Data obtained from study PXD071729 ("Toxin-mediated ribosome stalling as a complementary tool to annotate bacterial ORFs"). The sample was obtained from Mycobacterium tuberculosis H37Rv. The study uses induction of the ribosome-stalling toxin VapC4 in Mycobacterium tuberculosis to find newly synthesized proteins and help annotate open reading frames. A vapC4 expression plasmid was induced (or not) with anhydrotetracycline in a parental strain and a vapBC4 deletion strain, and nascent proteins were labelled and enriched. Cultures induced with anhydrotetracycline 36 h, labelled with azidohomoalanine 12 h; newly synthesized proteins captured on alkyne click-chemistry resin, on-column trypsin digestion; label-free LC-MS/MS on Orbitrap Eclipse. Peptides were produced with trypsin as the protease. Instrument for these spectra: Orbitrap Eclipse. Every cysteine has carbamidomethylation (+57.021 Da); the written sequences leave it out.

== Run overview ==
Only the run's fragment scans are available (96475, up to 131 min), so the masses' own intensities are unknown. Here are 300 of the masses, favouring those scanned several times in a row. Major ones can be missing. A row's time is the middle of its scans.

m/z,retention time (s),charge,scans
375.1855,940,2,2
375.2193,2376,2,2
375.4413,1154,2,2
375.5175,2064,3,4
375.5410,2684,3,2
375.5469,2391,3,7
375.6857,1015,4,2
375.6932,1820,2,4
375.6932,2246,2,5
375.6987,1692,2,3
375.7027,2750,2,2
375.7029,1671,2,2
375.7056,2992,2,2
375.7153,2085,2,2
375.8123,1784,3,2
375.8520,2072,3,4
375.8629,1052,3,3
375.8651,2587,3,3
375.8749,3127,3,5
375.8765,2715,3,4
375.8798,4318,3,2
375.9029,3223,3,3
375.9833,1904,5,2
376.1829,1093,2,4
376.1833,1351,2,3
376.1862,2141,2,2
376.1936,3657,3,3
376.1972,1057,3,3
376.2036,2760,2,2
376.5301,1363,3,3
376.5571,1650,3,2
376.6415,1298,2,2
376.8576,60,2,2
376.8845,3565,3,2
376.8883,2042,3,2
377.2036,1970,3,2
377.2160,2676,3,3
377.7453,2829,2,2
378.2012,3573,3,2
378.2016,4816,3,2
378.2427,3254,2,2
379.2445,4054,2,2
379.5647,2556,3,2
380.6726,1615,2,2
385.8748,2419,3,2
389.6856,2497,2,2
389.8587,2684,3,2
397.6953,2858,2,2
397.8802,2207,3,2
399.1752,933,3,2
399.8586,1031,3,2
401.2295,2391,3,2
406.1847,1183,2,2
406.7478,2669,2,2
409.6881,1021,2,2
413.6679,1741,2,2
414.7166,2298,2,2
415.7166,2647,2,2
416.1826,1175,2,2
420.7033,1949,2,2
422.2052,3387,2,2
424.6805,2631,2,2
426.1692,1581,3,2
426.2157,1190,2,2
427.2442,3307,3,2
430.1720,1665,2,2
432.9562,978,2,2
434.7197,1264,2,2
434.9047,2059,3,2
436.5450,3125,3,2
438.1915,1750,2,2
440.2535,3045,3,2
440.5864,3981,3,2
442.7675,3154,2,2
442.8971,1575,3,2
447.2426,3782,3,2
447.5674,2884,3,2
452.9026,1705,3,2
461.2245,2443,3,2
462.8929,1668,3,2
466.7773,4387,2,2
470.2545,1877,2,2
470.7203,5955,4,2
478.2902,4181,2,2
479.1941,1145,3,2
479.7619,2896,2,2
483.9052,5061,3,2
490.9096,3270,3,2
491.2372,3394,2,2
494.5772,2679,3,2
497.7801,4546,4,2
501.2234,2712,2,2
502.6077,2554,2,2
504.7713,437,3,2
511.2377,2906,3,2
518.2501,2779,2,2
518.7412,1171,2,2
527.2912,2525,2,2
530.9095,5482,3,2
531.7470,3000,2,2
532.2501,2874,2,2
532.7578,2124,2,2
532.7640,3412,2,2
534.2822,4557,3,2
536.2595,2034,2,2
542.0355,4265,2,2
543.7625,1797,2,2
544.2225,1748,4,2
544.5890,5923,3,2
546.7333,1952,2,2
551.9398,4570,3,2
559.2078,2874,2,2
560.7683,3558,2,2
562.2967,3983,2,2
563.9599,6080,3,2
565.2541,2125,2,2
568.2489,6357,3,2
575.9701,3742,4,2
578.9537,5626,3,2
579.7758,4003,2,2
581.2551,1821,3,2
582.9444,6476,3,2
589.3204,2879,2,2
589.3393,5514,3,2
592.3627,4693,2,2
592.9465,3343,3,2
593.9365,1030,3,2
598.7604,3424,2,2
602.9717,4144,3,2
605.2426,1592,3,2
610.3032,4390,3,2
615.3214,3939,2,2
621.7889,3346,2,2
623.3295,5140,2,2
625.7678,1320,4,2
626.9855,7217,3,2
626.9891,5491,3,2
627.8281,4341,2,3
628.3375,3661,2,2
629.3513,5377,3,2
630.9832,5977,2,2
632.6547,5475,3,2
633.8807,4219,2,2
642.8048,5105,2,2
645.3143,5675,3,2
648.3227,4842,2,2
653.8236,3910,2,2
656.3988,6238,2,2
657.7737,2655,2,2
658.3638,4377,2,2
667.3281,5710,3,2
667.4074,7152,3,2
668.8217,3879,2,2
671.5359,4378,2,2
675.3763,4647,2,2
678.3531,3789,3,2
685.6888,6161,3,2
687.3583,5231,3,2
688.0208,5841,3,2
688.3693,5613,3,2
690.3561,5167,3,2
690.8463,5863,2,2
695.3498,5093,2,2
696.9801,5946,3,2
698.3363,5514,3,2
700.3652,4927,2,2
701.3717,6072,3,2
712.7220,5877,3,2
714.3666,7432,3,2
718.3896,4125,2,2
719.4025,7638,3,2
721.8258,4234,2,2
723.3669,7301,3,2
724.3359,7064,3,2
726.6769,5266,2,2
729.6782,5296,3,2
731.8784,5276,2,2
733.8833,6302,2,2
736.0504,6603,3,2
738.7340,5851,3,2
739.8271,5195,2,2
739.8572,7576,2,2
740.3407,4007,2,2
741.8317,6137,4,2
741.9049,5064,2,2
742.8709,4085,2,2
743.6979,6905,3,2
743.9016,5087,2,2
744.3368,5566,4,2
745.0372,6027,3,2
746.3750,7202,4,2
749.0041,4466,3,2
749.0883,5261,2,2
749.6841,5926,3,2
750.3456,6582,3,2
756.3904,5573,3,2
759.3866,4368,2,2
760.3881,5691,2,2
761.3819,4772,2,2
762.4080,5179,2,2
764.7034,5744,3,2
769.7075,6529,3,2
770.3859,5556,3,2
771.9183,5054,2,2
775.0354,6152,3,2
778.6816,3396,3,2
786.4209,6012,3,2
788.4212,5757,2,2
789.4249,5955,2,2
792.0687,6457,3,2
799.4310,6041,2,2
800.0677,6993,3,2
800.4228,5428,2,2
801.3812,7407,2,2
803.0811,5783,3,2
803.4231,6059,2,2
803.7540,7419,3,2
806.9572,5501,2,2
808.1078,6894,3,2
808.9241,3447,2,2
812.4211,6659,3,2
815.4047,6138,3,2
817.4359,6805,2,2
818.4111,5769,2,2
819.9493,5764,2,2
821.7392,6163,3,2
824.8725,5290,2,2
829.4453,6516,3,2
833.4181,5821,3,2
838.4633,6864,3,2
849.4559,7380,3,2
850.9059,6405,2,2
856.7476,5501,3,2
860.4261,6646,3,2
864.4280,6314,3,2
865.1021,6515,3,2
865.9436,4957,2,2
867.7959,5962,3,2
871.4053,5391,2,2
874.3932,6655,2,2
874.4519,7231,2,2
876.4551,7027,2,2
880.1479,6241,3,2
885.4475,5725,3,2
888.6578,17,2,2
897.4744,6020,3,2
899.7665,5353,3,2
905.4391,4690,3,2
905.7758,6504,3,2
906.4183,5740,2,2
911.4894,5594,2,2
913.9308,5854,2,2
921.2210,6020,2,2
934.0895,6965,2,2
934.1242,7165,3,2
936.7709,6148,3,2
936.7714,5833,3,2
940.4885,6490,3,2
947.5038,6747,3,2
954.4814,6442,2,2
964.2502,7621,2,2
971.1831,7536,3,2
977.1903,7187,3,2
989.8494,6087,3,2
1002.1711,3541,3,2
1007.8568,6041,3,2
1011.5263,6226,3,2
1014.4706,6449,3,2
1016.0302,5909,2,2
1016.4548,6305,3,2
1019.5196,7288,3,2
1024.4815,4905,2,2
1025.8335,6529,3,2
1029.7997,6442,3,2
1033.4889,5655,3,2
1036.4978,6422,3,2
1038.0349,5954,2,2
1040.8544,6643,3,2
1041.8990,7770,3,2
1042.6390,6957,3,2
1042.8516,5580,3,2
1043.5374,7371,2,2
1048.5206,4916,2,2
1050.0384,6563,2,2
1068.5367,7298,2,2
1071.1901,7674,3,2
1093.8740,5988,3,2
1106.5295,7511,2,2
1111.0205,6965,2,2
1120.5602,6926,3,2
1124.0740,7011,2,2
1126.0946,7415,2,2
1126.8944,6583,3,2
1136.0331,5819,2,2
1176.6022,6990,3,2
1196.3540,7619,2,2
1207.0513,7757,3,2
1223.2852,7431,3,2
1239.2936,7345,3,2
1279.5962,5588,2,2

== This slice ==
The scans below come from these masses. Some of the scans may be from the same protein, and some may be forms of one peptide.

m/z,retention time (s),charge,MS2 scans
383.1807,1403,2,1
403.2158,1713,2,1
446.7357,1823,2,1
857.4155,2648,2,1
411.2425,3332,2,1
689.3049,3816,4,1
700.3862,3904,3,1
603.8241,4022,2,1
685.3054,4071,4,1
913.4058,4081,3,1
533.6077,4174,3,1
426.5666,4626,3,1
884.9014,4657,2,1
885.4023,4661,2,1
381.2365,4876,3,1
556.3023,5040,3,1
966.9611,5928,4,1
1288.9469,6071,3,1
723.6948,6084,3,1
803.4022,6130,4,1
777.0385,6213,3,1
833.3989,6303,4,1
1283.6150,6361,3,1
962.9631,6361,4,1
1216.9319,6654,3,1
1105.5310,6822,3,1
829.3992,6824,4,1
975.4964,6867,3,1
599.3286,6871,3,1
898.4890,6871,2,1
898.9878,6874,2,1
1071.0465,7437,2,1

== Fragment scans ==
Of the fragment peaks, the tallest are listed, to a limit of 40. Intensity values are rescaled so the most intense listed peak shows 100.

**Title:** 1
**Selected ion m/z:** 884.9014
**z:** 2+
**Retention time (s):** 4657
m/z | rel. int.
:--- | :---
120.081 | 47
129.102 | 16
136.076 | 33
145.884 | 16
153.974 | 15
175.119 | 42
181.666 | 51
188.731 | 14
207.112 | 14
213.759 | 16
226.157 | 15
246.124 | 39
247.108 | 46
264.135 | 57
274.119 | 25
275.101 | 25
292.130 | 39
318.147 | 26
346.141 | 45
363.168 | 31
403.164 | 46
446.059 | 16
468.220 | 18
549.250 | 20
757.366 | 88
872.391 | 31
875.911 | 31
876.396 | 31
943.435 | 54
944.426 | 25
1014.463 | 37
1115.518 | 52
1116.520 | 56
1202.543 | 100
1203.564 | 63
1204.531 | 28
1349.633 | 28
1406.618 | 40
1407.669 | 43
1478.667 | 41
Explained peaks: 175.119: y1+ +R; 757.366: y6+; 872.391: y7+ +D; 943.435: y8+ +A; 1014.463: y9+ +A; 1115.518: y10+ +T; 1202.543: y11+ +S; 1349.633: y12+ +F; 1406.618: y13+ +G; 292.130: b2+ +QY; 363.168: b3+ +A; 468.220: y3-NH3+; 274.119: b2-H2O+; 275.101: b2-NH3+; 346.141: b3-NH3+; 403.164: b4-NH3+; 549.250: b5-H2O+; 264.135: a2+; 876.396: p-NH3++; 120.081: Imm-F; 136.076: Imm-Y; 1116.520: y10+ iso1
Best hit: QYAGFSTAADSNAFYR, 99%
Source protein: Probable methylmalonyl-CoA mutase large subunit (mutB, P9WJK5)

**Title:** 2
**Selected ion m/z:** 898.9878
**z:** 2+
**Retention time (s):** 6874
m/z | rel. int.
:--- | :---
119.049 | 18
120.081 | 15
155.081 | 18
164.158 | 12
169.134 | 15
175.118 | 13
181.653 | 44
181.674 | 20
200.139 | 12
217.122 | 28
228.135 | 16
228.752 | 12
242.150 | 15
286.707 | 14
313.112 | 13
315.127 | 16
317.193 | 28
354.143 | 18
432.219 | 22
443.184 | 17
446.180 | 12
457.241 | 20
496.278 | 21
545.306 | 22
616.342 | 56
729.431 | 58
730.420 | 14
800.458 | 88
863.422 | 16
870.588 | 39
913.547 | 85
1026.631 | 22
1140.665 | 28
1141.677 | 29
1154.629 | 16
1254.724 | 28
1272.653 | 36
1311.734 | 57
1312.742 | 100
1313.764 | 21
Explained peaks: 175.118: y1+ +R; 317.193: y3+ +AA; 432.219: y4+ +D; 545.306: y5+ +I; 616.342: y6+ +A; 729.431: y7+ +L; 800.458: y8+ +A; 913.547: y9+ +L; 1026.631: y10+ +L; 1140.665: y11+ +N; 1254.724: y12+ +N; 1311.734: y13+ +G; 315.127: b4+; 354.143: b5-H2O+; 200.139: internal NL-CO; 228.135: internal NL; 1141.677: y11+ iso1; 1312.742: y13+ iso1
Best hit: AGADGLGNNLLALAIDAAR as its M+1 isotope, 99%
Source protein: Probable methylmalonyl-CoA mutase large subunit (mutB, P9WJK5)

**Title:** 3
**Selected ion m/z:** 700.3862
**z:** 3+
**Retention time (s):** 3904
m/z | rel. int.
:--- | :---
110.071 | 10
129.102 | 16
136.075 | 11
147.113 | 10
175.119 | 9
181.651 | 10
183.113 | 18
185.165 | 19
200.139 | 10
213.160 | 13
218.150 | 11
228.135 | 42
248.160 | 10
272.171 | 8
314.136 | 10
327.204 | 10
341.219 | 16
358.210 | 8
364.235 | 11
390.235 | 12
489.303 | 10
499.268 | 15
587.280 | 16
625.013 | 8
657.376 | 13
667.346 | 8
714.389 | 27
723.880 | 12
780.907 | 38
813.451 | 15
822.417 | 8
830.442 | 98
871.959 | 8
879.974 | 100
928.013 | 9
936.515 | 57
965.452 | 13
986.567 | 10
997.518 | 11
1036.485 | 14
Explained peaks: 147.113: y1+ +K; 218.150: y2+ +A; 390.235: y4+ +TA; 667.346: y13++; 723.880: y14++ +L; 780.907: y15++ +N; 830.442: y16++ +V; 879.974: y17++ +V; 936.515: y18++ +I; 228.135: b3+ +GAV; 341.219: b4+ +I; 129.102: y1-H2O+; 928.013: y18-NH3++; 200.139: a3+; 185.165: internal VI-CO; 213.160: internal VI; 327.204: internal VNL
Best hit: GAVIVVNLSGRGDKDVETAAK, 90%
Source protein: Tryptophan synthase beta chain (trpB, P9WFX9)

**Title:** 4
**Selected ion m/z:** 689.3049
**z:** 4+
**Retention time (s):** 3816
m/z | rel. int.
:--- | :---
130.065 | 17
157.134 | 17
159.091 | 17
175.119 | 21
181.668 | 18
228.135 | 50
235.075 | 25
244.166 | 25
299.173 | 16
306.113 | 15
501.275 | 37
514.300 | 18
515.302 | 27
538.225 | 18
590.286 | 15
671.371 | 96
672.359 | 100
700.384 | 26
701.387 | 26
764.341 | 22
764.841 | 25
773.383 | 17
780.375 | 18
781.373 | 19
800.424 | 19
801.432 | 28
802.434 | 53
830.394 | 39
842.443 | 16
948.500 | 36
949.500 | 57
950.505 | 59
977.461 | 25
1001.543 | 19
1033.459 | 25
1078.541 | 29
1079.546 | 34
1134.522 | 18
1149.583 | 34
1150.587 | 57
Explained peaks: 175.119: y1+ +R; 830.394: y9+; 977.461: y10+ +F; 764.341: y16++; 235.075: b2+ +M[+15.9949]S; 306.113: b3+ +A; 159.091: Imm-W; 764.841: y16++ iso1
Best hit: M[+15.9949]SAAIAEPTSHDPDSGGHFGGPSGWGGR, 90%
Source protein: Tryptophan synthase beta chain (trpB, P9WFX9)

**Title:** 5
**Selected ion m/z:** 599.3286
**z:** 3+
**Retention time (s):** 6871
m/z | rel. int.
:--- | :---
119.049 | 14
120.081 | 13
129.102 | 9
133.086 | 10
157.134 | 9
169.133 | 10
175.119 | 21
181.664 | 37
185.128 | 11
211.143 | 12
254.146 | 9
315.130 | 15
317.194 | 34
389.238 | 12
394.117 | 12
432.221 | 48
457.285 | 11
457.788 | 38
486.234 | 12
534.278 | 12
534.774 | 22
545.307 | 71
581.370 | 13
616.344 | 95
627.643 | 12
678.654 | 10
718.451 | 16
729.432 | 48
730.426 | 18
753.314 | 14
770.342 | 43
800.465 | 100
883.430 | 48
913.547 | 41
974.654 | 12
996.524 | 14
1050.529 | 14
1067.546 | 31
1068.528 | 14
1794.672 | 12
Explained peaks: 175.119: y1+ +R; 317.194: y3+ +AA; 432.221: y4+ +D; 545.307: y5+ +I; 616.344: y6+ +A; 729.432: y7+ +L; 800.465: y8+ +A; 913.547: y9+ +L; 457.285: y9++; 315.130: b4+; 770.342: b9+; 883.430: b10+ +L; 996.524: b11+ +L; 1067.546: b12+ +A; 753.314: b9-NH3+; 1050.529: b12-NH3+; 157.134: internal LA-CO; 185.128: internal LA
Best hit: AGADGLGNNLLALAIDAAR, 99%
Source protein: Probable methylmalonyl-CoA mutase large subunit (mutB, P9WJK5)

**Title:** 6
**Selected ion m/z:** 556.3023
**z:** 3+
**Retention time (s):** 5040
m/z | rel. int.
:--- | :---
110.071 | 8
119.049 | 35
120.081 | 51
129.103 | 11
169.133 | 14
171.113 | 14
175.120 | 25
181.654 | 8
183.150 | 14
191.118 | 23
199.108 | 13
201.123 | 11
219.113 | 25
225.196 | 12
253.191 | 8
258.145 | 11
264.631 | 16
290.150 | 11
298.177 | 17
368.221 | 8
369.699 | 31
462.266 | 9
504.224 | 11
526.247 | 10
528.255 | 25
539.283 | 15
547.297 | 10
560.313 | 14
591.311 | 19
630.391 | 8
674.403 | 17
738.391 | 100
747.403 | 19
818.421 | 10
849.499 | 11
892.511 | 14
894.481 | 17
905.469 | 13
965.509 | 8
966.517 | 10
Explained peaks: 175.120: y1+ +R; 528.255: y4+ +HSE; 264.631: y4++; 738.391: y6+ +PL; 369.699: y6++; 894.481: y8+ +GV; 199.108: b2+ +TP; 298.177: b3+ +V; 591.311: y11-H2O++; 171.113: a2+; 191.118: internal FA-CO; 219.113: internal FA; 258.145: internal IGS; 110.071: Imm-H; 120.081: Imm-F
Best hit: TPVIGSFAGVPLHSER, 90%
Source protein: Probable methylmalonyl-CoA mutase large subunit (mutB, P9WJK5)

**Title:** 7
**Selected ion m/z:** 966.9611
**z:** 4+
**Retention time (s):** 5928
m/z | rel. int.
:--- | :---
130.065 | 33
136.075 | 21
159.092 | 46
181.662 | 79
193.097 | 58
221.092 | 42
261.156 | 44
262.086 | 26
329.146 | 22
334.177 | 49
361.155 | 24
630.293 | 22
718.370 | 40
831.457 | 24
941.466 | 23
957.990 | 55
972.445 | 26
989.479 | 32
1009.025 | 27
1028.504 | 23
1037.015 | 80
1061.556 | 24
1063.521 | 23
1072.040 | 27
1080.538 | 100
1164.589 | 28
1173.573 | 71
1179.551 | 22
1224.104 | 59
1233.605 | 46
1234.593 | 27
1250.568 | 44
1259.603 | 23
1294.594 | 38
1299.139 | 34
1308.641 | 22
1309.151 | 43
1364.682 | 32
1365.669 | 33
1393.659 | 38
Explained peaks: 261.156: y2+ +NK; 718.370: y6+; 831.457: y7+ +I; 1061.556: y9+ +TE; 1364.682: y12+ +MTA; 957.990: y18++; 1037.015: y20++ +GT; 1080.538: y21++ +S; 1173.573: y22++ +W; 1224.104: y23++ +T; 1259.603: y24++ +A; 221.092: b2+ +GY; 334.177: b3+ +L; 989.479: b9+; 1250.568: b11+ +M[+15.9949]N; 1028.504: y20-NH3++; 1072.040: y21-NH3++; 1164.589: y22-H2O++; 1299.139: y25-H2O++; 630.293: b6-NH3+; 972.445: b9-NH3+; 1393.659: b27-H2O++; 193.097: a2+; 262.086: internal M[+15.9949]N; 361.155: internal NVM[+15.9949]; 136.075: Imm-Y; 159.092: Imm-W
Best hit: GYLANQENVM[+15.9949]NPATWSGTGVVASHMTATEITNELNK, 90%
Source protein: ESAT-6-like protein EsxD (esxD, O05453)

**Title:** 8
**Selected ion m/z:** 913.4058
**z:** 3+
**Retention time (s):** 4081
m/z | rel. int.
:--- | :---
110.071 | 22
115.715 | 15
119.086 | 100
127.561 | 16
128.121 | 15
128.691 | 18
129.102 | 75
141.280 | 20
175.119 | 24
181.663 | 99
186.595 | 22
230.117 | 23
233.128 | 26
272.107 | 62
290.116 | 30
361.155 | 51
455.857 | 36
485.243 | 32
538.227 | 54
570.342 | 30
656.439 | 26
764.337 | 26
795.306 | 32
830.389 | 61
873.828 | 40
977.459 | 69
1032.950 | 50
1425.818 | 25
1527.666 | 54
Compared with scan 4, the neutral mass is about 15.99 Da lighter. Recurring here: scan 4's y1+, y9+, y10+ and y16++. Moved by the same mass: that scan's b3+ to 290.116.
Explained peaks: 175.119: y1+ +R; 830.389: y9+; 977.459: y10+ +F; 1527.666: y16+; 764.337: y16++; 1032.950: y21++; 290.116: b3+ +MSA; 361.155: b4+ +A; 272.107: b3-H2O+; 538.227: internal PTSHD; 110.071: Imm-H
Best hit: MSAAIAEPTSHDPDSGGHFGGPSGWGGR, 90%
Source protein: Tryptophan synthase beta chain (trpB, P9WFX9)

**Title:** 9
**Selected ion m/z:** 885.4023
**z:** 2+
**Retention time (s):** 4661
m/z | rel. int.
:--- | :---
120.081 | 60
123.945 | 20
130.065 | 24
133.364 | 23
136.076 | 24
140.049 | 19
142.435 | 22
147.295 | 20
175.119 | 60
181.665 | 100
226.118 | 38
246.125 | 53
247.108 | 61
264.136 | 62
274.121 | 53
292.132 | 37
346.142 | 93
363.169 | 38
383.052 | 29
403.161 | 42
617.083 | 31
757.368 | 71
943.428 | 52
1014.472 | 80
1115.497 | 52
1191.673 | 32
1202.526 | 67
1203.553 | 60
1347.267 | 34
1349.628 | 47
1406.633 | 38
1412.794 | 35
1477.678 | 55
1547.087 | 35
Explained peaks: 175.119: y1+ +R; 757.368: y6+; 943.428: y8+ +AD; 1014.472: y9+ +A; 1115.497: y10+ +T; 1202.526: y11+ +S; 1349.628: y12+ +F; 1406.633: y13+ +G; 1477.678: y14+ +A; 292.132: b2+ +QY; 363.169: b3+ +A; 274.121: b2-H2O+; 346.142: b3-NH3+; 403.161: b4-NH3+; 264.136: a2+; 120.081: Imm-F; 136.076: Imm-Y
Best hit: QYAGFSTAADSNAFYR as its M+1 isotope, 99%
Source protein: Probable methylmalonyl-CoA mutase large subunit (mutB, P9WJK5)

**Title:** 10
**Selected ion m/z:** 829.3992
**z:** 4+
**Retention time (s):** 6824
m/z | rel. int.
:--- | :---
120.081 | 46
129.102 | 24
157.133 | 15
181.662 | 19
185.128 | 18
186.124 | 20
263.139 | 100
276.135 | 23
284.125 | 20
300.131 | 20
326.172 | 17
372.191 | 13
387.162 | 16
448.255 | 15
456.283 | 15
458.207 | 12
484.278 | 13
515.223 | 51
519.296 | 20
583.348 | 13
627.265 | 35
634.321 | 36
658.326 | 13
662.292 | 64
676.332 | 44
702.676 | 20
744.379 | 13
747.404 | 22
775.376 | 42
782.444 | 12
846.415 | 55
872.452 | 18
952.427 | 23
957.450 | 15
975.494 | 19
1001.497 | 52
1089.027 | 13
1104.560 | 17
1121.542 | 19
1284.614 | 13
Explained peaks: 300.131: y3+ +HGS; 387.162: y4+ +S; 515.223: y6+ +GA; 662.292: y7+ +F; 775.376: y8+ +L; 846.415: y9+ +A; 1121.542: y11+ +FQ; 185.128: b2+ +LA; 484.278: b5+ +EGL; 583.348: b6+ +V; 782.444: b8+ +QA; 957.450: y10-NH3+; 1089.027: b22-NH3++; 157.133: a2+; 456.283: a5+; 276.135: internal FQ; 120.081: Imm-F
Best hit: LAEGLVQAAALMEGHEADSQTAFQALFGASHGS, 90%
Source protein: ESAT-6-like protein EsxD (esxD, O05453)

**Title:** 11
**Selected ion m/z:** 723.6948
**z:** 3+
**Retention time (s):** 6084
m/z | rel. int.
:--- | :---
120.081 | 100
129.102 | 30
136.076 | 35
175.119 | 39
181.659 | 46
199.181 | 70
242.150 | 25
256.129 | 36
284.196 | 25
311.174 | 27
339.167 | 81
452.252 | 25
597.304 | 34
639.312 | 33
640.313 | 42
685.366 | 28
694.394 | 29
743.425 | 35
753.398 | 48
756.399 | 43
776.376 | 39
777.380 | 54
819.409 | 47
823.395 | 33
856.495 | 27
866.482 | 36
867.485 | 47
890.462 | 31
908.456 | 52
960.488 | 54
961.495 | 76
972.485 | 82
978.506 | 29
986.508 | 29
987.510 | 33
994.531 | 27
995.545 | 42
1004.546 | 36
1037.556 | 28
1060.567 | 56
Explained peaks: no assignments
Best hit: unknown

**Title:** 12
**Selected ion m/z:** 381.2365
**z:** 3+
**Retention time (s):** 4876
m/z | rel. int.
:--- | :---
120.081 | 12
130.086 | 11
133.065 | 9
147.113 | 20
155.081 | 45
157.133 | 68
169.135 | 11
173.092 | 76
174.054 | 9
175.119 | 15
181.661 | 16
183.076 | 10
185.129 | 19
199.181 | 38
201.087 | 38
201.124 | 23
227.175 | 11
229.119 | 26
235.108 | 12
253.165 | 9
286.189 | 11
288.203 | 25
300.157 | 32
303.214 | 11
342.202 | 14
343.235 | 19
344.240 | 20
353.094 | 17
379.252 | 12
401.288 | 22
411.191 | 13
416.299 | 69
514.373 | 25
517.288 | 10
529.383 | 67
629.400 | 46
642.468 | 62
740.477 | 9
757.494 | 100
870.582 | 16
Explained peaks: 147.113: y1+ +K; 303.214: y2+ +R; 416.299: y3+ +L; 529.383: y4+ +I; 642.468: y5+ +L; 757.494: y6+ +D; 379.252: y6++; 870.582: y7+ +L; 201.087: b2+ +AE; 130.086: y1-NH3+; 286.189: y2-NH3+; 183.076: b2-H2O+; 173.092: a2+; 157.133: internal AL-CO; 185.129: internal AL; 199.181: internal LI-CO; 201.124: internal LD-CO; 227.175: internal LI; 229.119: internal LD; 300.157: internal ALD; 342.202: internal LDL
Best hit: AEALDLILRK, 99%
Source protein: GTP cyclohydrolase 1 (folE, P9WN57)

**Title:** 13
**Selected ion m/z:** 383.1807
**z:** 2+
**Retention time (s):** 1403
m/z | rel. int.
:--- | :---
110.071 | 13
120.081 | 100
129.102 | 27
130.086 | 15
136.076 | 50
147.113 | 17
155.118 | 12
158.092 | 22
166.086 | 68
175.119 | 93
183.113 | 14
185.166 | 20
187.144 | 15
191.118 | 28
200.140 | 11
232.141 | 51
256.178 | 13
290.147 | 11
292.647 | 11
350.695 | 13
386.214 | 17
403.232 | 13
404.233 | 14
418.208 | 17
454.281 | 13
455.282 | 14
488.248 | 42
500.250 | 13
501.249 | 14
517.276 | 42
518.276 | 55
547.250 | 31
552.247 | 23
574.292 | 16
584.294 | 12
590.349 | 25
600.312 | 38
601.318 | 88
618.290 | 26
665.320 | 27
Explained peaks: 175.119: y1+ +R; 232.141: y2+ +G; 418.208: y4+ +AD; 547.250: y5+ +E; 618.290: y6+ +A; 158.092: y1-NH3+; 191.118: a2+; 120.081: Imm-F
Best hit: FAEADGR, 99%
Source protein: Probable methylmalonyl-CoA mutase large subunit (mutB, P9WJK5)

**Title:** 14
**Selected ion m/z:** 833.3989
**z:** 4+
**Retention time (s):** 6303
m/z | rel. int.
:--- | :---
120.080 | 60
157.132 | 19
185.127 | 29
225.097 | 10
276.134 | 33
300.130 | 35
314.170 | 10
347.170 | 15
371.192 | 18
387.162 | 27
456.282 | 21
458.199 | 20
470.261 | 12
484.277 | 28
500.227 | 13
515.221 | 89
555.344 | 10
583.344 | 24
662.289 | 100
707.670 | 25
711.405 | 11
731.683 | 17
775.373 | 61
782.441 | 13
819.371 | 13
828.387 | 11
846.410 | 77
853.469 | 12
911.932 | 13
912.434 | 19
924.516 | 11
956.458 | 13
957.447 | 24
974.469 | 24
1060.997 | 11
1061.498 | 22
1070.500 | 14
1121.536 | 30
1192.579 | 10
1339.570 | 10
Relative to scan 10, this peptide measures about 16.00 Da heavier. Recurring here: that scan's b8+, y3+, y4+, y6+, y7+, y8+, y9+ and y11+.
Explained peaks: 300.130: y3+ +HGS; 387.162: y4+ +S; 458.199: y5+ +A; 515.221: y6+ +G; 662.289: y7+ +F; 775.373: y8+ +L; 846.410: y9+ +A; 974.469: y10+ +Q; 1121.536: y11+ +F; 1192.579: y12+ +A; 185.127: b2+ +LA; 314.170: b3+ +E; 371.192: b4+ +G; 484.277: b5+ +L; 583.344: b6+ +V; 711.405: b7+ +Q; 782.441: b8+ +A; 924.516: b10+ +AA; 911.932: b18++; 956.458: y10-H2O+; 957.447: y10-NH3+; 1060.997: b21-H2O++; 1061.498: b21-NH3++; 157.132: a2+; 456.282: a5+; 225.097: internal SH; 276.134: internal FQ; 347.170: internal AFQ; 120.080: Imm-F; 912.434: b18++ iso1
Best hit: LAEGLVQAAALM[+15.9949]EGHEADSQTAFQALFGASHGS, 99%
Source protein: ESAT-6-like protein EsxD (esxD, O05453)

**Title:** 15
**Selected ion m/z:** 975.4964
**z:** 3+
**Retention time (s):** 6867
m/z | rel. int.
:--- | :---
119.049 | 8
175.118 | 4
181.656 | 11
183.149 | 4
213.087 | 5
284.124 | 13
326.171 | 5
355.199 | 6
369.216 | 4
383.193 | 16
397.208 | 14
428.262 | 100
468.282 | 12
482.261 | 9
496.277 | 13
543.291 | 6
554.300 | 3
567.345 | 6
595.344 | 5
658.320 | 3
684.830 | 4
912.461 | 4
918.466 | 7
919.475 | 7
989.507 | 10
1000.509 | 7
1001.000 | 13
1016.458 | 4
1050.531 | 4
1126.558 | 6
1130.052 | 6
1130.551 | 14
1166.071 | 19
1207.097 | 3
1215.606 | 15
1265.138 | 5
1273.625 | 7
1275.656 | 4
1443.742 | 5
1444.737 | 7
Explained peaks: 175.118: y1+ +R; 428.262: y4+ +PGV; 543.291: y5+ +D; 658.320: y6+ +D; 918.466: y8+ +FL; 989.507: y9+ +A; 1126.558: y10+ +H; 1273.625: y11+ +F; 1443.742: y13+ +GI; 1000.509: y20++; 1130.052: y22++ +CV; 326.171: b3+ +LPD; 397.208: b4+ +A; 496.277: b5+ +V; 595.344: b6+ +V; 183.149: a2+; 369.216: a4+; 468.282: a5+; 213.087: internal PD; 284.124: internal PDA; 383.193: internal PDAV; 482.261: internal PDAVV; 919.475: y8+ iso1; 1130.551: y22++ iso1; 1444.737: y13+ iso1
Best hit: LPDAVVACVGGGSNAIGIFHAFLDDPGVR, 99%
Source protein: Tryptophan synthase beta chain (trpB, P9WFX9)

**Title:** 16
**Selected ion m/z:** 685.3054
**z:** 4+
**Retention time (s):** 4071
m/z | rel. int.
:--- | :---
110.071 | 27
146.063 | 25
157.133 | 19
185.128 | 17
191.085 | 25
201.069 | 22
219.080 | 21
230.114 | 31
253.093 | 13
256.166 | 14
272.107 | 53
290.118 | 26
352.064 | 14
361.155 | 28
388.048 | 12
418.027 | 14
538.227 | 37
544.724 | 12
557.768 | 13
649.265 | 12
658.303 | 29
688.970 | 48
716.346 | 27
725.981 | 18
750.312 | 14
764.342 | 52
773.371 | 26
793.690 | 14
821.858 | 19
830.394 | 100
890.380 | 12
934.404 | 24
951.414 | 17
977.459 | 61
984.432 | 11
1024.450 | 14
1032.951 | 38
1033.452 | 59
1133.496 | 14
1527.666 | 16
Same neutral mass as scan 8, in a different charge state and at about the same time. Shared peaks include scan 8's b3+, b4+, y9+, y10+, y16+, y16++ and y21++.
Explained peaks: 716.346: y7+; 773.371: y8+ +G; 830.394: y9+ +G; 977.459: y10+ +F; 557.768: y11++ +H; 658.303: y14++ +SGG; 1527.666: y16+ +PD; 764.342: y16++; 821.858: y17++ +D; 890.380: y18++ +H; 984.432: y20++ +TS; 1032.951: y21++ +P; 688.970: y21+++; 219.080: b2+ +MS; 290.118: b3+ +A; 361.155: b4+ +A; 201.069: b2-H2O+; 272.107: b3-H2O+; 191.085: a2+; 157.133: internal AI-CO; 185.128: internal AI; 230.114: internal SAA; 253.093: internal HD; 256.166: internal AAI; 538.227: internal PTSHD; 110.071: Imm-H; 1033.452: y21++ iso1
Best hit: MSAAIAEPTSHDPDSGGHFGGPSGWGGR, 99%
Source protein: Tryptophan synthase beta chain (trpB, P9WFX9)

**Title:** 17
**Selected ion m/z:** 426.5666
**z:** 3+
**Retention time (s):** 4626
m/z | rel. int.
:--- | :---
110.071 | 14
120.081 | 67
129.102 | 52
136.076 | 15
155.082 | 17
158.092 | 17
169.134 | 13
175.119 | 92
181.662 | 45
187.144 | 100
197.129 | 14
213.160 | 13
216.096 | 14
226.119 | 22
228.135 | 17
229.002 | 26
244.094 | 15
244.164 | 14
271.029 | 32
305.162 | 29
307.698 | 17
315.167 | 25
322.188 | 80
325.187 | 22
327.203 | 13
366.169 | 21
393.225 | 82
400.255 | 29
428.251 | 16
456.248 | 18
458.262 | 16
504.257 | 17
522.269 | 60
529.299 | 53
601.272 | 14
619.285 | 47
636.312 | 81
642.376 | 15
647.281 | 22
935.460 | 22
Explained peaks: 175.119: y1+ +R; 322.188: y2+ +F; 393.225: y3+ +A; 522.269: y4+ +E; 636.312: y5+ +N; 935.460: y8+ +DAI; 458.262: b4+; 529.299: b5+ +A; 158.092: y1-NH3+; 305.162: y2-NH3+; 504.257: y4-H2O+; 619.285: y5-NH3+; 197.129: b2-H2O+; 187.144: a2+; 216.096: internal NE-CO; 228.135: internal IN; 244.094: internal NE; 315.167: internal KDA; 428.251: internal LKDA; 120.081: Imm-F
Best hit: TLKDAINEAFR, 99%
Source protein: Tryptophan synthase beta chain (trpB, P9WFX9)

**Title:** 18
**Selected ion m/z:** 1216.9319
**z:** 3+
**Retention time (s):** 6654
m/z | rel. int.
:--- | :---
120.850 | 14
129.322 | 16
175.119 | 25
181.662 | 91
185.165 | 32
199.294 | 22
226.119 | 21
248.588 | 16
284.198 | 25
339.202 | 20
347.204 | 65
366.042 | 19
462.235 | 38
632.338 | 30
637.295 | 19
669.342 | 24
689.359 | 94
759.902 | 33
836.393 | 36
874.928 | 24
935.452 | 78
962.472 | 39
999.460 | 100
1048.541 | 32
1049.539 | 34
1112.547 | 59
Explained peaks: 175.119: y1+ +R; 347.204: y3+ +TA; 462.235: y4+ +D; 632.338: y6+ +GI; 689.359: y7+ +G; 836.393: y8+ +M[+15.9949]; 999.460: y9+ +Y; 1112.547: y10+ +I; 284.198: b3+ +VIA; 1048.541: y10-CH4SO+; 874.928: b19-H2O++; 185.165: a2+; 1049.539: y10-CH4SO+ iso1
Best hit: VIAETGAGQHGVATATACALLGLDCVIYM[+15.9949]GGIDTAR, 90%
Source protein: Tryptophan synthase beta chain (trpB, P9WFX9)

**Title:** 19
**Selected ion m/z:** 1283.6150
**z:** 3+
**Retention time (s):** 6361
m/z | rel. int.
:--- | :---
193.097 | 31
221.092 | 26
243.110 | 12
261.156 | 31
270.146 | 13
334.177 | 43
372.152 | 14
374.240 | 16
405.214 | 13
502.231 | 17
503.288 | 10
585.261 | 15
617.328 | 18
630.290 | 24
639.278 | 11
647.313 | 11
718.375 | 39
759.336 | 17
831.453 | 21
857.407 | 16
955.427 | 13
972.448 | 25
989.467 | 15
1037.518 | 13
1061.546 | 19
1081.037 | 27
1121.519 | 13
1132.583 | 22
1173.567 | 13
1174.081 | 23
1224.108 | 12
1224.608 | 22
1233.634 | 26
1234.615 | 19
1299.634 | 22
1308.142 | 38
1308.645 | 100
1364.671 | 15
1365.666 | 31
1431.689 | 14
Relative to scan 7, this peptide measures about 15.99 Da lighter. Shared peaks include scan 7's b9+, y2+, y6+, y7+, y9+, y12+, y22++ and y23++.
Explained peaks: 261.156: y2+ +NK; 374.240: y3+ +L; 503.288: y4+ +E; 617.328: y5+ +N; 718.375: y6+ +T; 831.453: y7+ +I; 1061.546: y9+ +TE; 1132.583: y10+ +A; 1233.634: y11+ +T; 1364.671: y12+ +M; 1173.567: y22++; 1224.108: y23++ +T; 1308.142: y25++ +PA; 221.092: b2+ +GY; 334.177: b3+ +L; 405.214: b4+ +A; 647.313: b6+ +NQ; 989.467: b9+ +ENV; 1299.634: y25-NH3++; 502.231: b5-NH3+; 630.290: b6-NH3+; 759.336: b7-NH3+; 972.448: b9-NH3+; 193.097: a2+; 243.110: internal NQ; 270.146: internal PAT; 372.152: internal NQE; 1224.608: y23++ iso1; 1308.645: y25++ iso1
Best hit: GYLANQENVMNPATWSGTGVVASHMTATEITNELNK, 99%
Source protein: ESAT-6-like protein EsxD (esxD, O05453)

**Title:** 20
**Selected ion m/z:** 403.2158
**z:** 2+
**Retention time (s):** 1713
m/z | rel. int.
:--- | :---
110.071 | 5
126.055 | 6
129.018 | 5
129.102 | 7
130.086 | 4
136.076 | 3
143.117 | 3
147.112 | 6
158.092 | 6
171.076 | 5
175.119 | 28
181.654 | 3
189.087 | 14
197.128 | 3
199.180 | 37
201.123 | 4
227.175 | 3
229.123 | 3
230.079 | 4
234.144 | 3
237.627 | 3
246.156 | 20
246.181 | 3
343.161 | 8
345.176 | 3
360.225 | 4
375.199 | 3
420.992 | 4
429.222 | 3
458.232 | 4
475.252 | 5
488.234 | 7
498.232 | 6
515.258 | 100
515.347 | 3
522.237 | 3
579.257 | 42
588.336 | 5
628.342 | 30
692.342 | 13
Explained peaks: 175.119: y1+ +R; 246.156: y2+ +A; 375.199: y3+ +E; 522.237: y4+ +M[+15.9949]; 579.257: y5+ +G; 692.342: y6+ +I; 227.175: b2+ +II; 158.092: y1-NH3+; 515.258: y5-CH4SO+; 628.342: y6-CH4SO+; 199.180: a2+
Best hit: IIGM[+15.9949]EAR, 99%
Source protein: Tryptophan synthase beta chain (trpB, P9WFX9)

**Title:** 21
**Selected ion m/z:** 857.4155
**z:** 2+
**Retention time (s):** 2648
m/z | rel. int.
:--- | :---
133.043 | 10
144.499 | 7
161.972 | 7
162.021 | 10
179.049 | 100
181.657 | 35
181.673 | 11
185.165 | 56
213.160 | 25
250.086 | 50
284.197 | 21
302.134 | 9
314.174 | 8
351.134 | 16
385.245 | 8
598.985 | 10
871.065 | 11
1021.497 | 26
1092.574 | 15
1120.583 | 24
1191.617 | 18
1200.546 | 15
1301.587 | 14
Explained peaks: 179.049: y1+ +C; 250.086: y2+ +A; 351.134: y3+ +T; 1200.546: y13+; 1301.587: y14+ +T; 213.160: b2+ +VI; 284.197: b3+ +A; 1021.497: b11+; 1120.583: b12+ +V; 1191.617: b13+ +A; 185.165: a2+; 1092.574: a12+; 302.134: internal AET; 133.043: Imm-C(cam)
Best hit: VIAETGAGQHGVATATAC, 99%
Source protein: Tryptophan synthase beta chain (trpB, P9WFX9)

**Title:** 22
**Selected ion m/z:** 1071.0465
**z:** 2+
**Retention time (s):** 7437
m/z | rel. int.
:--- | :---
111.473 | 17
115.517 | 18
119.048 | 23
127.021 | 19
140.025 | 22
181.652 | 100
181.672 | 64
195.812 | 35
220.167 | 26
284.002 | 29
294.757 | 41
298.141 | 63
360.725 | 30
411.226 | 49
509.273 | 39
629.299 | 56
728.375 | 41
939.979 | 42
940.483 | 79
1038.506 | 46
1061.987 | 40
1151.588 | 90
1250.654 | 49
Explained peaks: 509.273: y4+; 1038.506: y9+; 1151.588: y10+ +I; 1250.654: y11+ +V; 939.979: y17++; 298.141: internal PEA; 940.483: y17++ iso1
Best hit: YVPEALM[+15.9949]AVIEEVTAAYQK, 90%
Source protein: Tryptophan synthase beta chain (trpB, P9WFX9)

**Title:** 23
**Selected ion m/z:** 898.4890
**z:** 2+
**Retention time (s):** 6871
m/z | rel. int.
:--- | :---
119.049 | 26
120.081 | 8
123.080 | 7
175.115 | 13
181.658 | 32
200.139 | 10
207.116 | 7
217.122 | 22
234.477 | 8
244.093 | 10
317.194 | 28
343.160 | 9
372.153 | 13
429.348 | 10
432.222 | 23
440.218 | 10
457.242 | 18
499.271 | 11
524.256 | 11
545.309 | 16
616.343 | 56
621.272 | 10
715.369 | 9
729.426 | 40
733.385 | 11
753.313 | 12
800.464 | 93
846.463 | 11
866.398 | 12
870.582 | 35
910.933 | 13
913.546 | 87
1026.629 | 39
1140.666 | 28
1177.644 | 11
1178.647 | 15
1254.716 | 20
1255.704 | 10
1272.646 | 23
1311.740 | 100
Same neutral mass as scan 5, in a different charge state and at about the same time. Shared peaks include scan 5's y3+, y4+, y5+, y6+, y7+, y8+ and y9+.
Explained peaks: 317.194: y3+ +AAR; 432.222: y4+ +D; 545.309: y5+ +I; 616.343: y6+ +A; 729.426: y7+ +L; 800.464: y8+ +A; 913.546: y9+ +L; 1026.629: y10+ +L; 1140.666: y11+ +N; 1254.716: y12+ +N; 1311.740: y13+ +G; 372.153: b5+; 753.313: b9-NH3+; 866.398: b10-NH3+; 244.093: internal GAD; 343.160: internal DGLG
Best hit: AGADGLGNNLLALAIDAAR, 99%
Source protein: Probable methylmalonyl-CoA mutase large subunit (mutB, P9WJK5)

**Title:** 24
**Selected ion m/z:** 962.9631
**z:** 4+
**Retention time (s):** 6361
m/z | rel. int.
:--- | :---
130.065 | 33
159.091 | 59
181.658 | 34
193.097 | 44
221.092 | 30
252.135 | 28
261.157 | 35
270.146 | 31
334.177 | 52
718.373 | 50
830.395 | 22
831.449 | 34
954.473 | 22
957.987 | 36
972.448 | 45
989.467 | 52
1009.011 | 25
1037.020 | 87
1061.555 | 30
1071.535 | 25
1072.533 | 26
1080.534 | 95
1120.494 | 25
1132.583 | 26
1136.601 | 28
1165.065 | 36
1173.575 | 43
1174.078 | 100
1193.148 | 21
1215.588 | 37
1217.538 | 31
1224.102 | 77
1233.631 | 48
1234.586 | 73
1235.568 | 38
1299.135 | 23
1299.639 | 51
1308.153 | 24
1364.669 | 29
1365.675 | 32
Same neutral mass as scan 19, at another charge and at about the same time. Shared peaks include scan 19's y7+, y9+, y10+, y11+, y12+, y22++, y23++ and y25++.
Explained peaks: 261.157: y2+ +NK; 718.373: y6+; 831.449: y7+ +I; 1061.555: y9+ +TE; 1132.583: y10+ +A; 1233.631: y11+ +T; 1364.669: y12+ +M; 830.395: y15++ +ASH; 957.987: y18++ +GVV; 1037.020: y20++ +GT; 1080.534: y21++ +S; 1173.575: y22++ +W; 1224.102: y23++ +T; 1308.153: y25++ +PA; 221.092: b2+ +GY; 334.177: b3+ +L; 989.467: b9+; 1120.494: b10+ +M; 1071.535: y21-H2O++; 1165.065: y22-NH3++; 1215.588: y23-NH3++; 1299.135: y25-H2O++; 1299.639: y25-NH3++; 972.448: b9-NH3+; 1217.538: b11-NH3+; 1234.586: b24-NH3++; 193.097: a2+; 252.135: internal PAT-H2O; 270.146: internal PAT; 159.091: Imm-W; 1174.078: y22++ iso1; 1365.675: y12+ iso1
Best hit: GYLANQENVMNPATWSGTGVVASHMTATEITNELNK, 99%
Source protein: ESAT-6-like protein EsxD (esxD, O05453)

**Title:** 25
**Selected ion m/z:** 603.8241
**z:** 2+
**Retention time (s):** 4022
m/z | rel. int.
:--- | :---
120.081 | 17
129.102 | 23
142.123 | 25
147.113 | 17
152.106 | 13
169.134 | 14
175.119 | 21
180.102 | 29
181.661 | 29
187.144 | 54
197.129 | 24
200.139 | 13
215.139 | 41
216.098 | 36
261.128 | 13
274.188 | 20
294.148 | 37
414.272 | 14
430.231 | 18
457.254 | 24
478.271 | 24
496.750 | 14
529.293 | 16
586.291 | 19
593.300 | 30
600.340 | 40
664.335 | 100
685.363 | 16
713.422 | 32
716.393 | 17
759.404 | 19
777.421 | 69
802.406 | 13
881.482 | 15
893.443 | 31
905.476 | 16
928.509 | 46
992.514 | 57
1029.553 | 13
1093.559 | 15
Explained peaks: 147.113: y1+ +K; 294.148: y2+ +M[+15.9949]; 478.271: y4+ +AL; 593.300: y5+ +D; 664.335: y6+ +A; 777.421: y7+ +I; 905.476: y8+ +Q; 992.514: y9+ +S; 1093.559: y10+ +T; 215.139: b2+ +LT; 430.231: b4+ +SQ; 129.102: y1-H2O+; 414.272: y4-CH4SO+; 600.340: y6-CH4SO+; 713.422: y7-CH4SO+; 759.404: y7-H2O+; 928.509: y9-CH4SO+; 1029.553: y10-CH4SO+; 197.129: b2-H2O+; 187.144: a2+; 216.098: internal SQ; 261.128: internal LM[+15.9949]
Best hit: LTSQIADALM[+15.9949]K, 99%
Source protein: GTP cyclohydrolase 1 (folE, P9WN57)

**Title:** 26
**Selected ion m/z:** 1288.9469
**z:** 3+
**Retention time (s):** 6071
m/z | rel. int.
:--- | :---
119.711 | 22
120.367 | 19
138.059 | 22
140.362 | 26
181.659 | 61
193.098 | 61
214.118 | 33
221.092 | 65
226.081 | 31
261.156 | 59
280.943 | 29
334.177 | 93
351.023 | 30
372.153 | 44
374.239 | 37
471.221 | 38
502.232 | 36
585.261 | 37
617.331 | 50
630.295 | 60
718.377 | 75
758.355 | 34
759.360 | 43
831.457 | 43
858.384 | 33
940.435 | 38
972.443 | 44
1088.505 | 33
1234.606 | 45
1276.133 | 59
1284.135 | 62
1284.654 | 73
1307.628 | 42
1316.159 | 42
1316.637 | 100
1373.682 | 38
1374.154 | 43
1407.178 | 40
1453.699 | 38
Same neutral mass as scan 7, in a different charge state, but 2 min later. A modification may sit on another residue here, which would move the fragments between the two sites. Shared peaks include scan 7's b2+, b3+, y2+, y6+ and y7+.
Explained peaks: 261.156: y2+ +NK; 374.239: y3+ +L; 617.331: y5+ +NE; 718.377: y6+ +T; 831.457: y7+ +I; 759.360: y13++; 1316.159: y25++; 221.092: b2+ +GY; 334.177: b3+ +L; 1284.135: y25-CH4SO++; 1307.628: y25-NH3++; 502.232: b5-NH3+; 630.295: b6-NH3+; 758.355: b7-H2O+; 972.443: b9-NH3+; 193.098: a2+; 214.118: internal NV; 372.153: internal NQE; 471.221: internal QENV
Best hit: GYLANQENVMNPATWSGTGVVASHM[+15.9949]TATEITNELNK, 80%; alternatively GYLANQENVM[+15.9949]NPATWSGTGVVASHMTATEITNELNK, 5%
Source protein: ESAT-6-like protein EsxD (esxD, O05453)

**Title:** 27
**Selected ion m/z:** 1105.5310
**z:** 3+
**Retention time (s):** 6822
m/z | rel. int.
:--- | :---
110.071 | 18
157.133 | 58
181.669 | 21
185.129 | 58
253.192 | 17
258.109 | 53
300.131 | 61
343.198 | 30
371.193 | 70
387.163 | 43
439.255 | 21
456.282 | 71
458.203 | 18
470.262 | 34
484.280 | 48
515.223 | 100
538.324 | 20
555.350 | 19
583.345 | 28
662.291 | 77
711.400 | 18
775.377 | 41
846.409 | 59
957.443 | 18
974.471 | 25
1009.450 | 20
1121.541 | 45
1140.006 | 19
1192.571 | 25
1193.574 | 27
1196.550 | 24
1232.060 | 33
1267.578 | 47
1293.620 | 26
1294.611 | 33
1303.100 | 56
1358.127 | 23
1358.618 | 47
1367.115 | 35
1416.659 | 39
The same neutral mass as scan 10, in a different charge state and at about the same time. Shared peaks include that scan's b6+, y3+, y4+, y6+, y7+, y8+, y9+ and y11+.
Explained peaks: 300.131: y3+ +HGS; 387.163: y4+ +S; 458.203: y5+ +A; 515.223: y6+ +G; 662.291: y7+ +F; 775.377: y8+ +L; 846.409: y9+ +A; 974.471: y10+ +Q; 1121.541: y11+ +F; 1192.571: y12+ +A; 1293.620: y13+ +T; 1009.450: y20++; 185.129: b2+ +LA; 371.193: b4+ +EG; 484.280: b5+ +L; 583.345: b6+ +V; 711.400: b7+ +Q; 957.443: y10-NH3+; 1358.127: y27-NH3++; 157.133: a2+; 343.198: a4+; 456.282: a5+; 555.350: a6+; 258.109: internal AEG; 110.071: Imm-H; 1193.574: y12+ iso1; 1358.618: y27-NH3++ iso1
Best hit: LAEGLVQAAALMEGHEADSQTAFQALFGASHGS, 99%
Source protein: ESAT-6-like protein EsxD (esxD, O05453)

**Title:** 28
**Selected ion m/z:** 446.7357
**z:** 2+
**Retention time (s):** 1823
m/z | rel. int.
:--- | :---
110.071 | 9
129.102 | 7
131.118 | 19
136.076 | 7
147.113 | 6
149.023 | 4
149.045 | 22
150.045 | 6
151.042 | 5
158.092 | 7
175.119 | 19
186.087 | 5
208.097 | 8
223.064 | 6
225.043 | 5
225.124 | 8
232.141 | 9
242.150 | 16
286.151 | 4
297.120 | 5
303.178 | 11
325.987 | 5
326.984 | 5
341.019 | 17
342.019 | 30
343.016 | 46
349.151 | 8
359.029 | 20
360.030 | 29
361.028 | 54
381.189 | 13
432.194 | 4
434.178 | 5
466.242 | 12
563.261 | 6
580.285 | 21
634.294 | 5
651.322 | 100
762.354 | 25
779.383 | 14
Explained peaks: 175.119: y1+ +R; 232.141: y2+ +G; 303.178: y3+ +A; 466.242: y4+ +Y; 580.285: y5+ +N; 651.322: y6+ +A; 779.383: y7+ +Q; 242.150: b2+ +LQ; 158.092: y1-NH3+; 286.151: y3-NH3+; 563.261: y5-NH3+; 634.294: y6-NH3+; 762.354: y7-NH3+; 225.124: b2-NH3+; 186.087: internal AN; 349.151: internal ANY; 136.076: Imm-Y
Best hit: LQANYAGR, 99%
Source protein: Tryptophan synthase beta chain (trpB, P9WFX9)

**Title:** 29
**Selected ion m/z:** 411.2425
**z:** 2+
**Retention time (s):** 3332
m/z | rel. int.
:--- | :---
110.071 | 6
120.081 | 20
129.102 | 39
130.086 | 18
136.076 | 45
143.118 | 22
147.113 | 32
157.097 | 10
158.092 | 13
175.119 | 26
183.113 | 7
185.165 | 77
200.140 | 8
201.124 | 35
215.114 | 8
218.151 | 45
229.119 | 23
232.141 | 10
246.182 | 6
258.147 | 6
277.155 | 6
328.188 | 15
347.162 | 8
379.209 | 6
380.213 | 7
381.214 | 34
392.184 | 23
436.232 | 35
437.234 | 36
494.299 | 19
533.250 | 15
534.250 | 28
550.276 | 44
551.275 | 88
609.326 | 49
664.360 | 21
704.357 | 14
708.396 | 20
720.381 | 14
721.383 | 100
Explained peaks: 147.113: y1+ +K; 218.151: y2+ +A; 381.214: y3+ +Y; 494.299: y4+ +L; 609.326: y5+ +D; 708.396: y6+ +V; 328.188: b3+ +LVD; 129.102: y1-H2O+; 130.086: y1-NH3+; 200.140: y2-H2O+; 201.124: y2-NH3+; 185.165: a2+; 392.184: internal DLY; 136.076: Imm-Y
Best hit: LVDLYAK, 99%
Source protein: GTP cyclohydrolase 1 (folE, P9WN57)
Further peaks fit a co-eluting peptide: VGINGFGR, charge 2, m/z 410.23; its peaks: 157.097: b2+; 175.119: y1+; 232.141: y2+; 379.209: y3+; 436.232: y4+; 550.276: y5+; 720.381: y7+

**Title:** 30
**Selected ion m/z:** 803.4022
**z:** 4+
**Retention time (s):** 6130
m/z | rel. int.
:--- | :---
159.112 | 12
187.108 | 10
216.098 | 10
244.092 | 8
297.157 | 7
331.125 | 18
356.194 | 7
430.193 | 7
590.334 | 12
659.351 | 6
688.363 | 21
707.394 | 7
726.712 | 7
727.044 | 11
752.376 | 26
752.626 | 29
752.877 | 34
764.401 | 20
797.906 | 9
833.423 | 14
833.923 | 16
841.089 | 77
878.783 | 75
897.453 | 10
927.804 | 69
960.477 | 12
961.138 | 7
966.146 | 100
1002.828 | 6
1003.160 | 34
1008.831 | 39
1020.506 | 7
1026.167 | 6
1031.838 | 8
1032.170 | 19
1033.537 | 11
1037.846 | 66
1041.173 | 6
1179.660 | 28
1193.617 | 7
Explained peaks: 1033.537: y9+; 659.351: y12++ +AGR; 797.906: y14++ +NY; 833.423: y15++ +A; 897.453: y16++ +Q; 688.363: y18+++ +RL; 726.712: y19+++ +D; 764.401: y20+++ +L; 841.089: y22+++ +DD; 878.783: y23+++ +L; 927.804: y24+++ +F; 966.146: y25+++ +D; 1008.831: y26+++ +Q; 1037.846: y27+++ +S; 187.108: b2+ +VS; 430.193: b4+ +QD; 297.157: b3-H2O+; 159.112: a2+; 216.098: internal SQ; 244.092: internal QD; 331.125: internal SQD; 727.044: y19+++ iso1; 833.923: y15++ iso1
Best hit: VSQDFLDDLDRLQANYAGRPSPLYEATR, 99%
Source protein: Tryptophan synthase beta chain (trpB, P9WFX9)

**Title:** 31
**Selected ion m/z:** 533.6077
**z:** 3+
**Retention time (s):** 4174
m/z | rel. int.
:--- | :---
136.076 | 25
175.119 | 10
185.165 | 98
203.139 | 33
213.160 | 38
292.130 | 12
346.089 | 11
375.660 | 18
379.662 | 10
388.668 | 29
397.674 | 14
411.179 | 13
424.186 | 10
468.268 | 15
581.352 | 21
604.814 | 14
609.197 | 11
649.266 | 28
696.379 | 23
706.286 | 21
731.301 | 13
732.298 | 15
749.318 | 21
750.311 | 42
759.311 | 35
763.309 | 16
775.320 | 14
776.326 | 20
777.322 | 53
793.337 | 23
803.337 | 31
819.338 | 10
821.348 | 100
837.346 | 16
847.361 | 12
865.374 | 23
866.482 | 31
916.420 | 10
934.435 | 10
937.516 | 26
Explained peaks: 604.814: y10++; 292.130: b2+ +YQ; 136.076: Imm-Y
Best hit: YQVPEDHEIEVLK, 30%
Source protein: Probable methylmalonyl-CoA mutase large subunit (mutB, P9WJK5), if the peptide is right
Further peaks fit a co-eluting peptide: TSDDDMAGLDLGHVR, charge 3, m/z 534.58; its peaks: 175.119: y1+; 468.268: y4+; 581.352: y5+; 696.379: y6+; 866.482: y8+; 937.516: y9+

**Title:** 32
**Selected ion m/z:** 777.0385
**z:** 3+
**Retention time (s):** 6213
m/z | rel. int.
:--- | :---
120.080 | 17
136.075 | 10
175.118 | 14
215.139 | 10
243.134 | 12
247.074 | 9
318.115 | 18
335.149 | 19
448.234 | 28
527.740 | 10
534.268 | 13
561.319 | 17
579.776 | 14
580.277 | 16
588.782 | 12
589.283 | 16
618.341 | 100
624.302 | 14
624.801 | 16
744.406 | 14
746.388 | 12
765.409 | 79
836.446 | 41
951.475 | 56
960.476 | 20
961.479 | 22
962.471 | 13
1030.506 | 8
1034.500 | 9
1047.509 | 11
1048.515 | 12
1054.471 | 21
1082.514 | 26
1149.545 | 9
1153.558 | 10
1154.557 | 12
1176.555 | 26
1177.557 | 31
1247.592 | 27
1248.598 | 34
Explained peaks: 175.118: y1+ +R; 335.149: y2+ +C; 448.234: y3+ +L; 561.319: y4+ +L; 618.341: y5+ +G; 765.409: y6+ +F; 836.446: y7+ +A; 951.475: y8+ +D; 1082.514: y9+ +M; 1153.558: y10+ +A; 534.268: b4+; 744.406: b6+ +PI; 960.476: b8+ +TD; 1047.509: b9+ +S; 1176.555: b10+ +E; 588.782: b10++; 1247.592: b11+ +A; 624.302: b11++; 579.776: b10-H2O++; 215.139: internal IT; 247.074: internal MD; 318.115: internal AMD; 120.080: Imm-F; 136.075: Imm-Y; 580.277: b10-H2O++ iso1; 589.283: b10++ iso1; 624.801: b11++ iso1; 961.479: b8+ iso1; 1048.515: b9+ iso1; 1154.557: y10+ iso1; 1177.557: b10+ iso1; 1248.598: b11+ iso1
Best hit: VDYRPITDSEAMDAFGLLCR, 99%
Source protein: Tryptophan synthase beta chain (trpB, P9WFX9)

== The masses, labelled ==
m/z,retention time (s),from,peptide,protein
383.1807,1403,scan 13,FAEADGR,mutB
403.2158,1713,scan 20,IIGM[+15.9949]EAR,trpB
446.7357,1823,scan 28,LQANYAGR,trpB
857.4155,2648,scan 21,VIAETGAGQHGVATATAC,trpB
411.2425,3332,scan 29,LVDLYAK,folE
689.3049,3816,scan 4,M[+15.9949]SAAIAEPTSHDPDSGGHFGGPSGWGGR,trpB
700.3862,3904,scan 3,GAVIVVNLSGRGDKDVETAAK,trpB
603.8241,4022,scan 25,LTSQIADALM[+15.9949]K,folE
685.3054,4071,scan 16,MSAAIAEPTSHDPDSGGHFGGPSGWGGR,trpB
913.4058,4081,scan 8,MSAAIAEPTSHDPDSGGHFGGPSGWGGR,trpB
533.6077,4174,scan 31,YQVPEDHEIEVLK (only a guess),"mutB, if the peptide is right"
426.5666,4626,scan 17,TLKDAINEAFR,trpB
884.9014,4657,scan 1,QYAGFSTAADSNAFYR,mutB
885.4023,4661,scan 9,QYAGFSTAADSNAFYR as its M+1 isotope,mutB
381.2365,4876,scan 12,AEALDLILRK,folE
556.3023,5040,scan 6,TPVIGSFAGVPLHSER,mutB
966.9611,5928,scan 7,GYLANQENVM[+15.9949]NPATWSGTGVVASHMTATEITNELNK,esxD
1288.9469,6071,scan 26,GYLANQENVMNPATWSGTGVVASHM[+15.9949]TATEITNELNK (site uncertain),esxD
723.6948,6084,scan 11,unassigned,-
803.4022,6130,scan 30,VSQDFLDDLDRLQANYAGRPSPLYEATR,trpB
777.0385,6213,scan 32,VDYRPITDSEAMDAFGLLCR,trpB
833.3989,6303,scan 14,LAEGLVQAAALM[+15.9949]EGHEADSQTAFQALFGASHGS,esxD
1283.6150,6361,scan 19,GYLANQENVMNPATWSGTGVVASHMTATEITNELNK,esxD
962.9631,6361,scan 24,GYLANQENVMNPATWSGTGVVASHMTATEITNELNK,esxD
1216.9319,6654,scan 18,VIAETGAGQHGVATATACALLGLDCVIYM[+15.9949]GGIDTAR,trpB
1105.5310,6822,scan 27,LAEGLVQAAALMEGHEADSQTAFQALFGASHGS,esxD
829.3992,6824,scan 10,LAEGLVQAAALMEGHEADSQTAFQALFGASHGS,esxD
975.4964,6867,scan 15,LPDAVVACVGGGSNAIGIFHAFLDDPGVR,trpB
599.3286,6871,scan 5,AGADGLGNNLLALAIDAAR,mutB
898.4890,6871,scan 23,AGADGLGNNLLALAIDAAR,mutB
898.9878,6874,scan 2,AGADGLGNNLLALAIDAAR as its M+1 isotope,mutB
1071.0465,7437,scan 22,YVPEALM[+15.9949]AVIEEVTAAYQK,trpB

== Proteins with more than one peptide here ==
- Scans 1, 2, 5, 6, 9, 13 and 23: 4 peptides of Probable methylmalonyl-CoA mutase large subunit (mutB, P9WJK5). These scans cover residues 5-20, 104-119, 541-559 and 609-615 of its 750 residues. Scan 31 may belong here too.
- Scans 3, 4, 8, 15, 16, 17, 18, 20, 21, 22, 28, 30 and 32: 11 peptides of Tryptophan synthase beta chain (trpB, P9WFX9). These scans cover residues 12-58, 61-88, 131-166, 190-200, 232-238, 248-276, 347-366 and 393-413 of its 421 residues.
- Scans 7, 10, 14, 19, 24, 26 and 27: 2 peptides of ESAT-6-like protein EsxD (esxD, O05453). These scans cover residues 32-67 and 75-107 of its 107 residues.
- Scans 12, 25 and 29: 3 peptides of GTP cyclohydrolase 1 (folE, P9WN57). These scans cover residues 122-128, 136-146 and 193-202 of its 202 residues.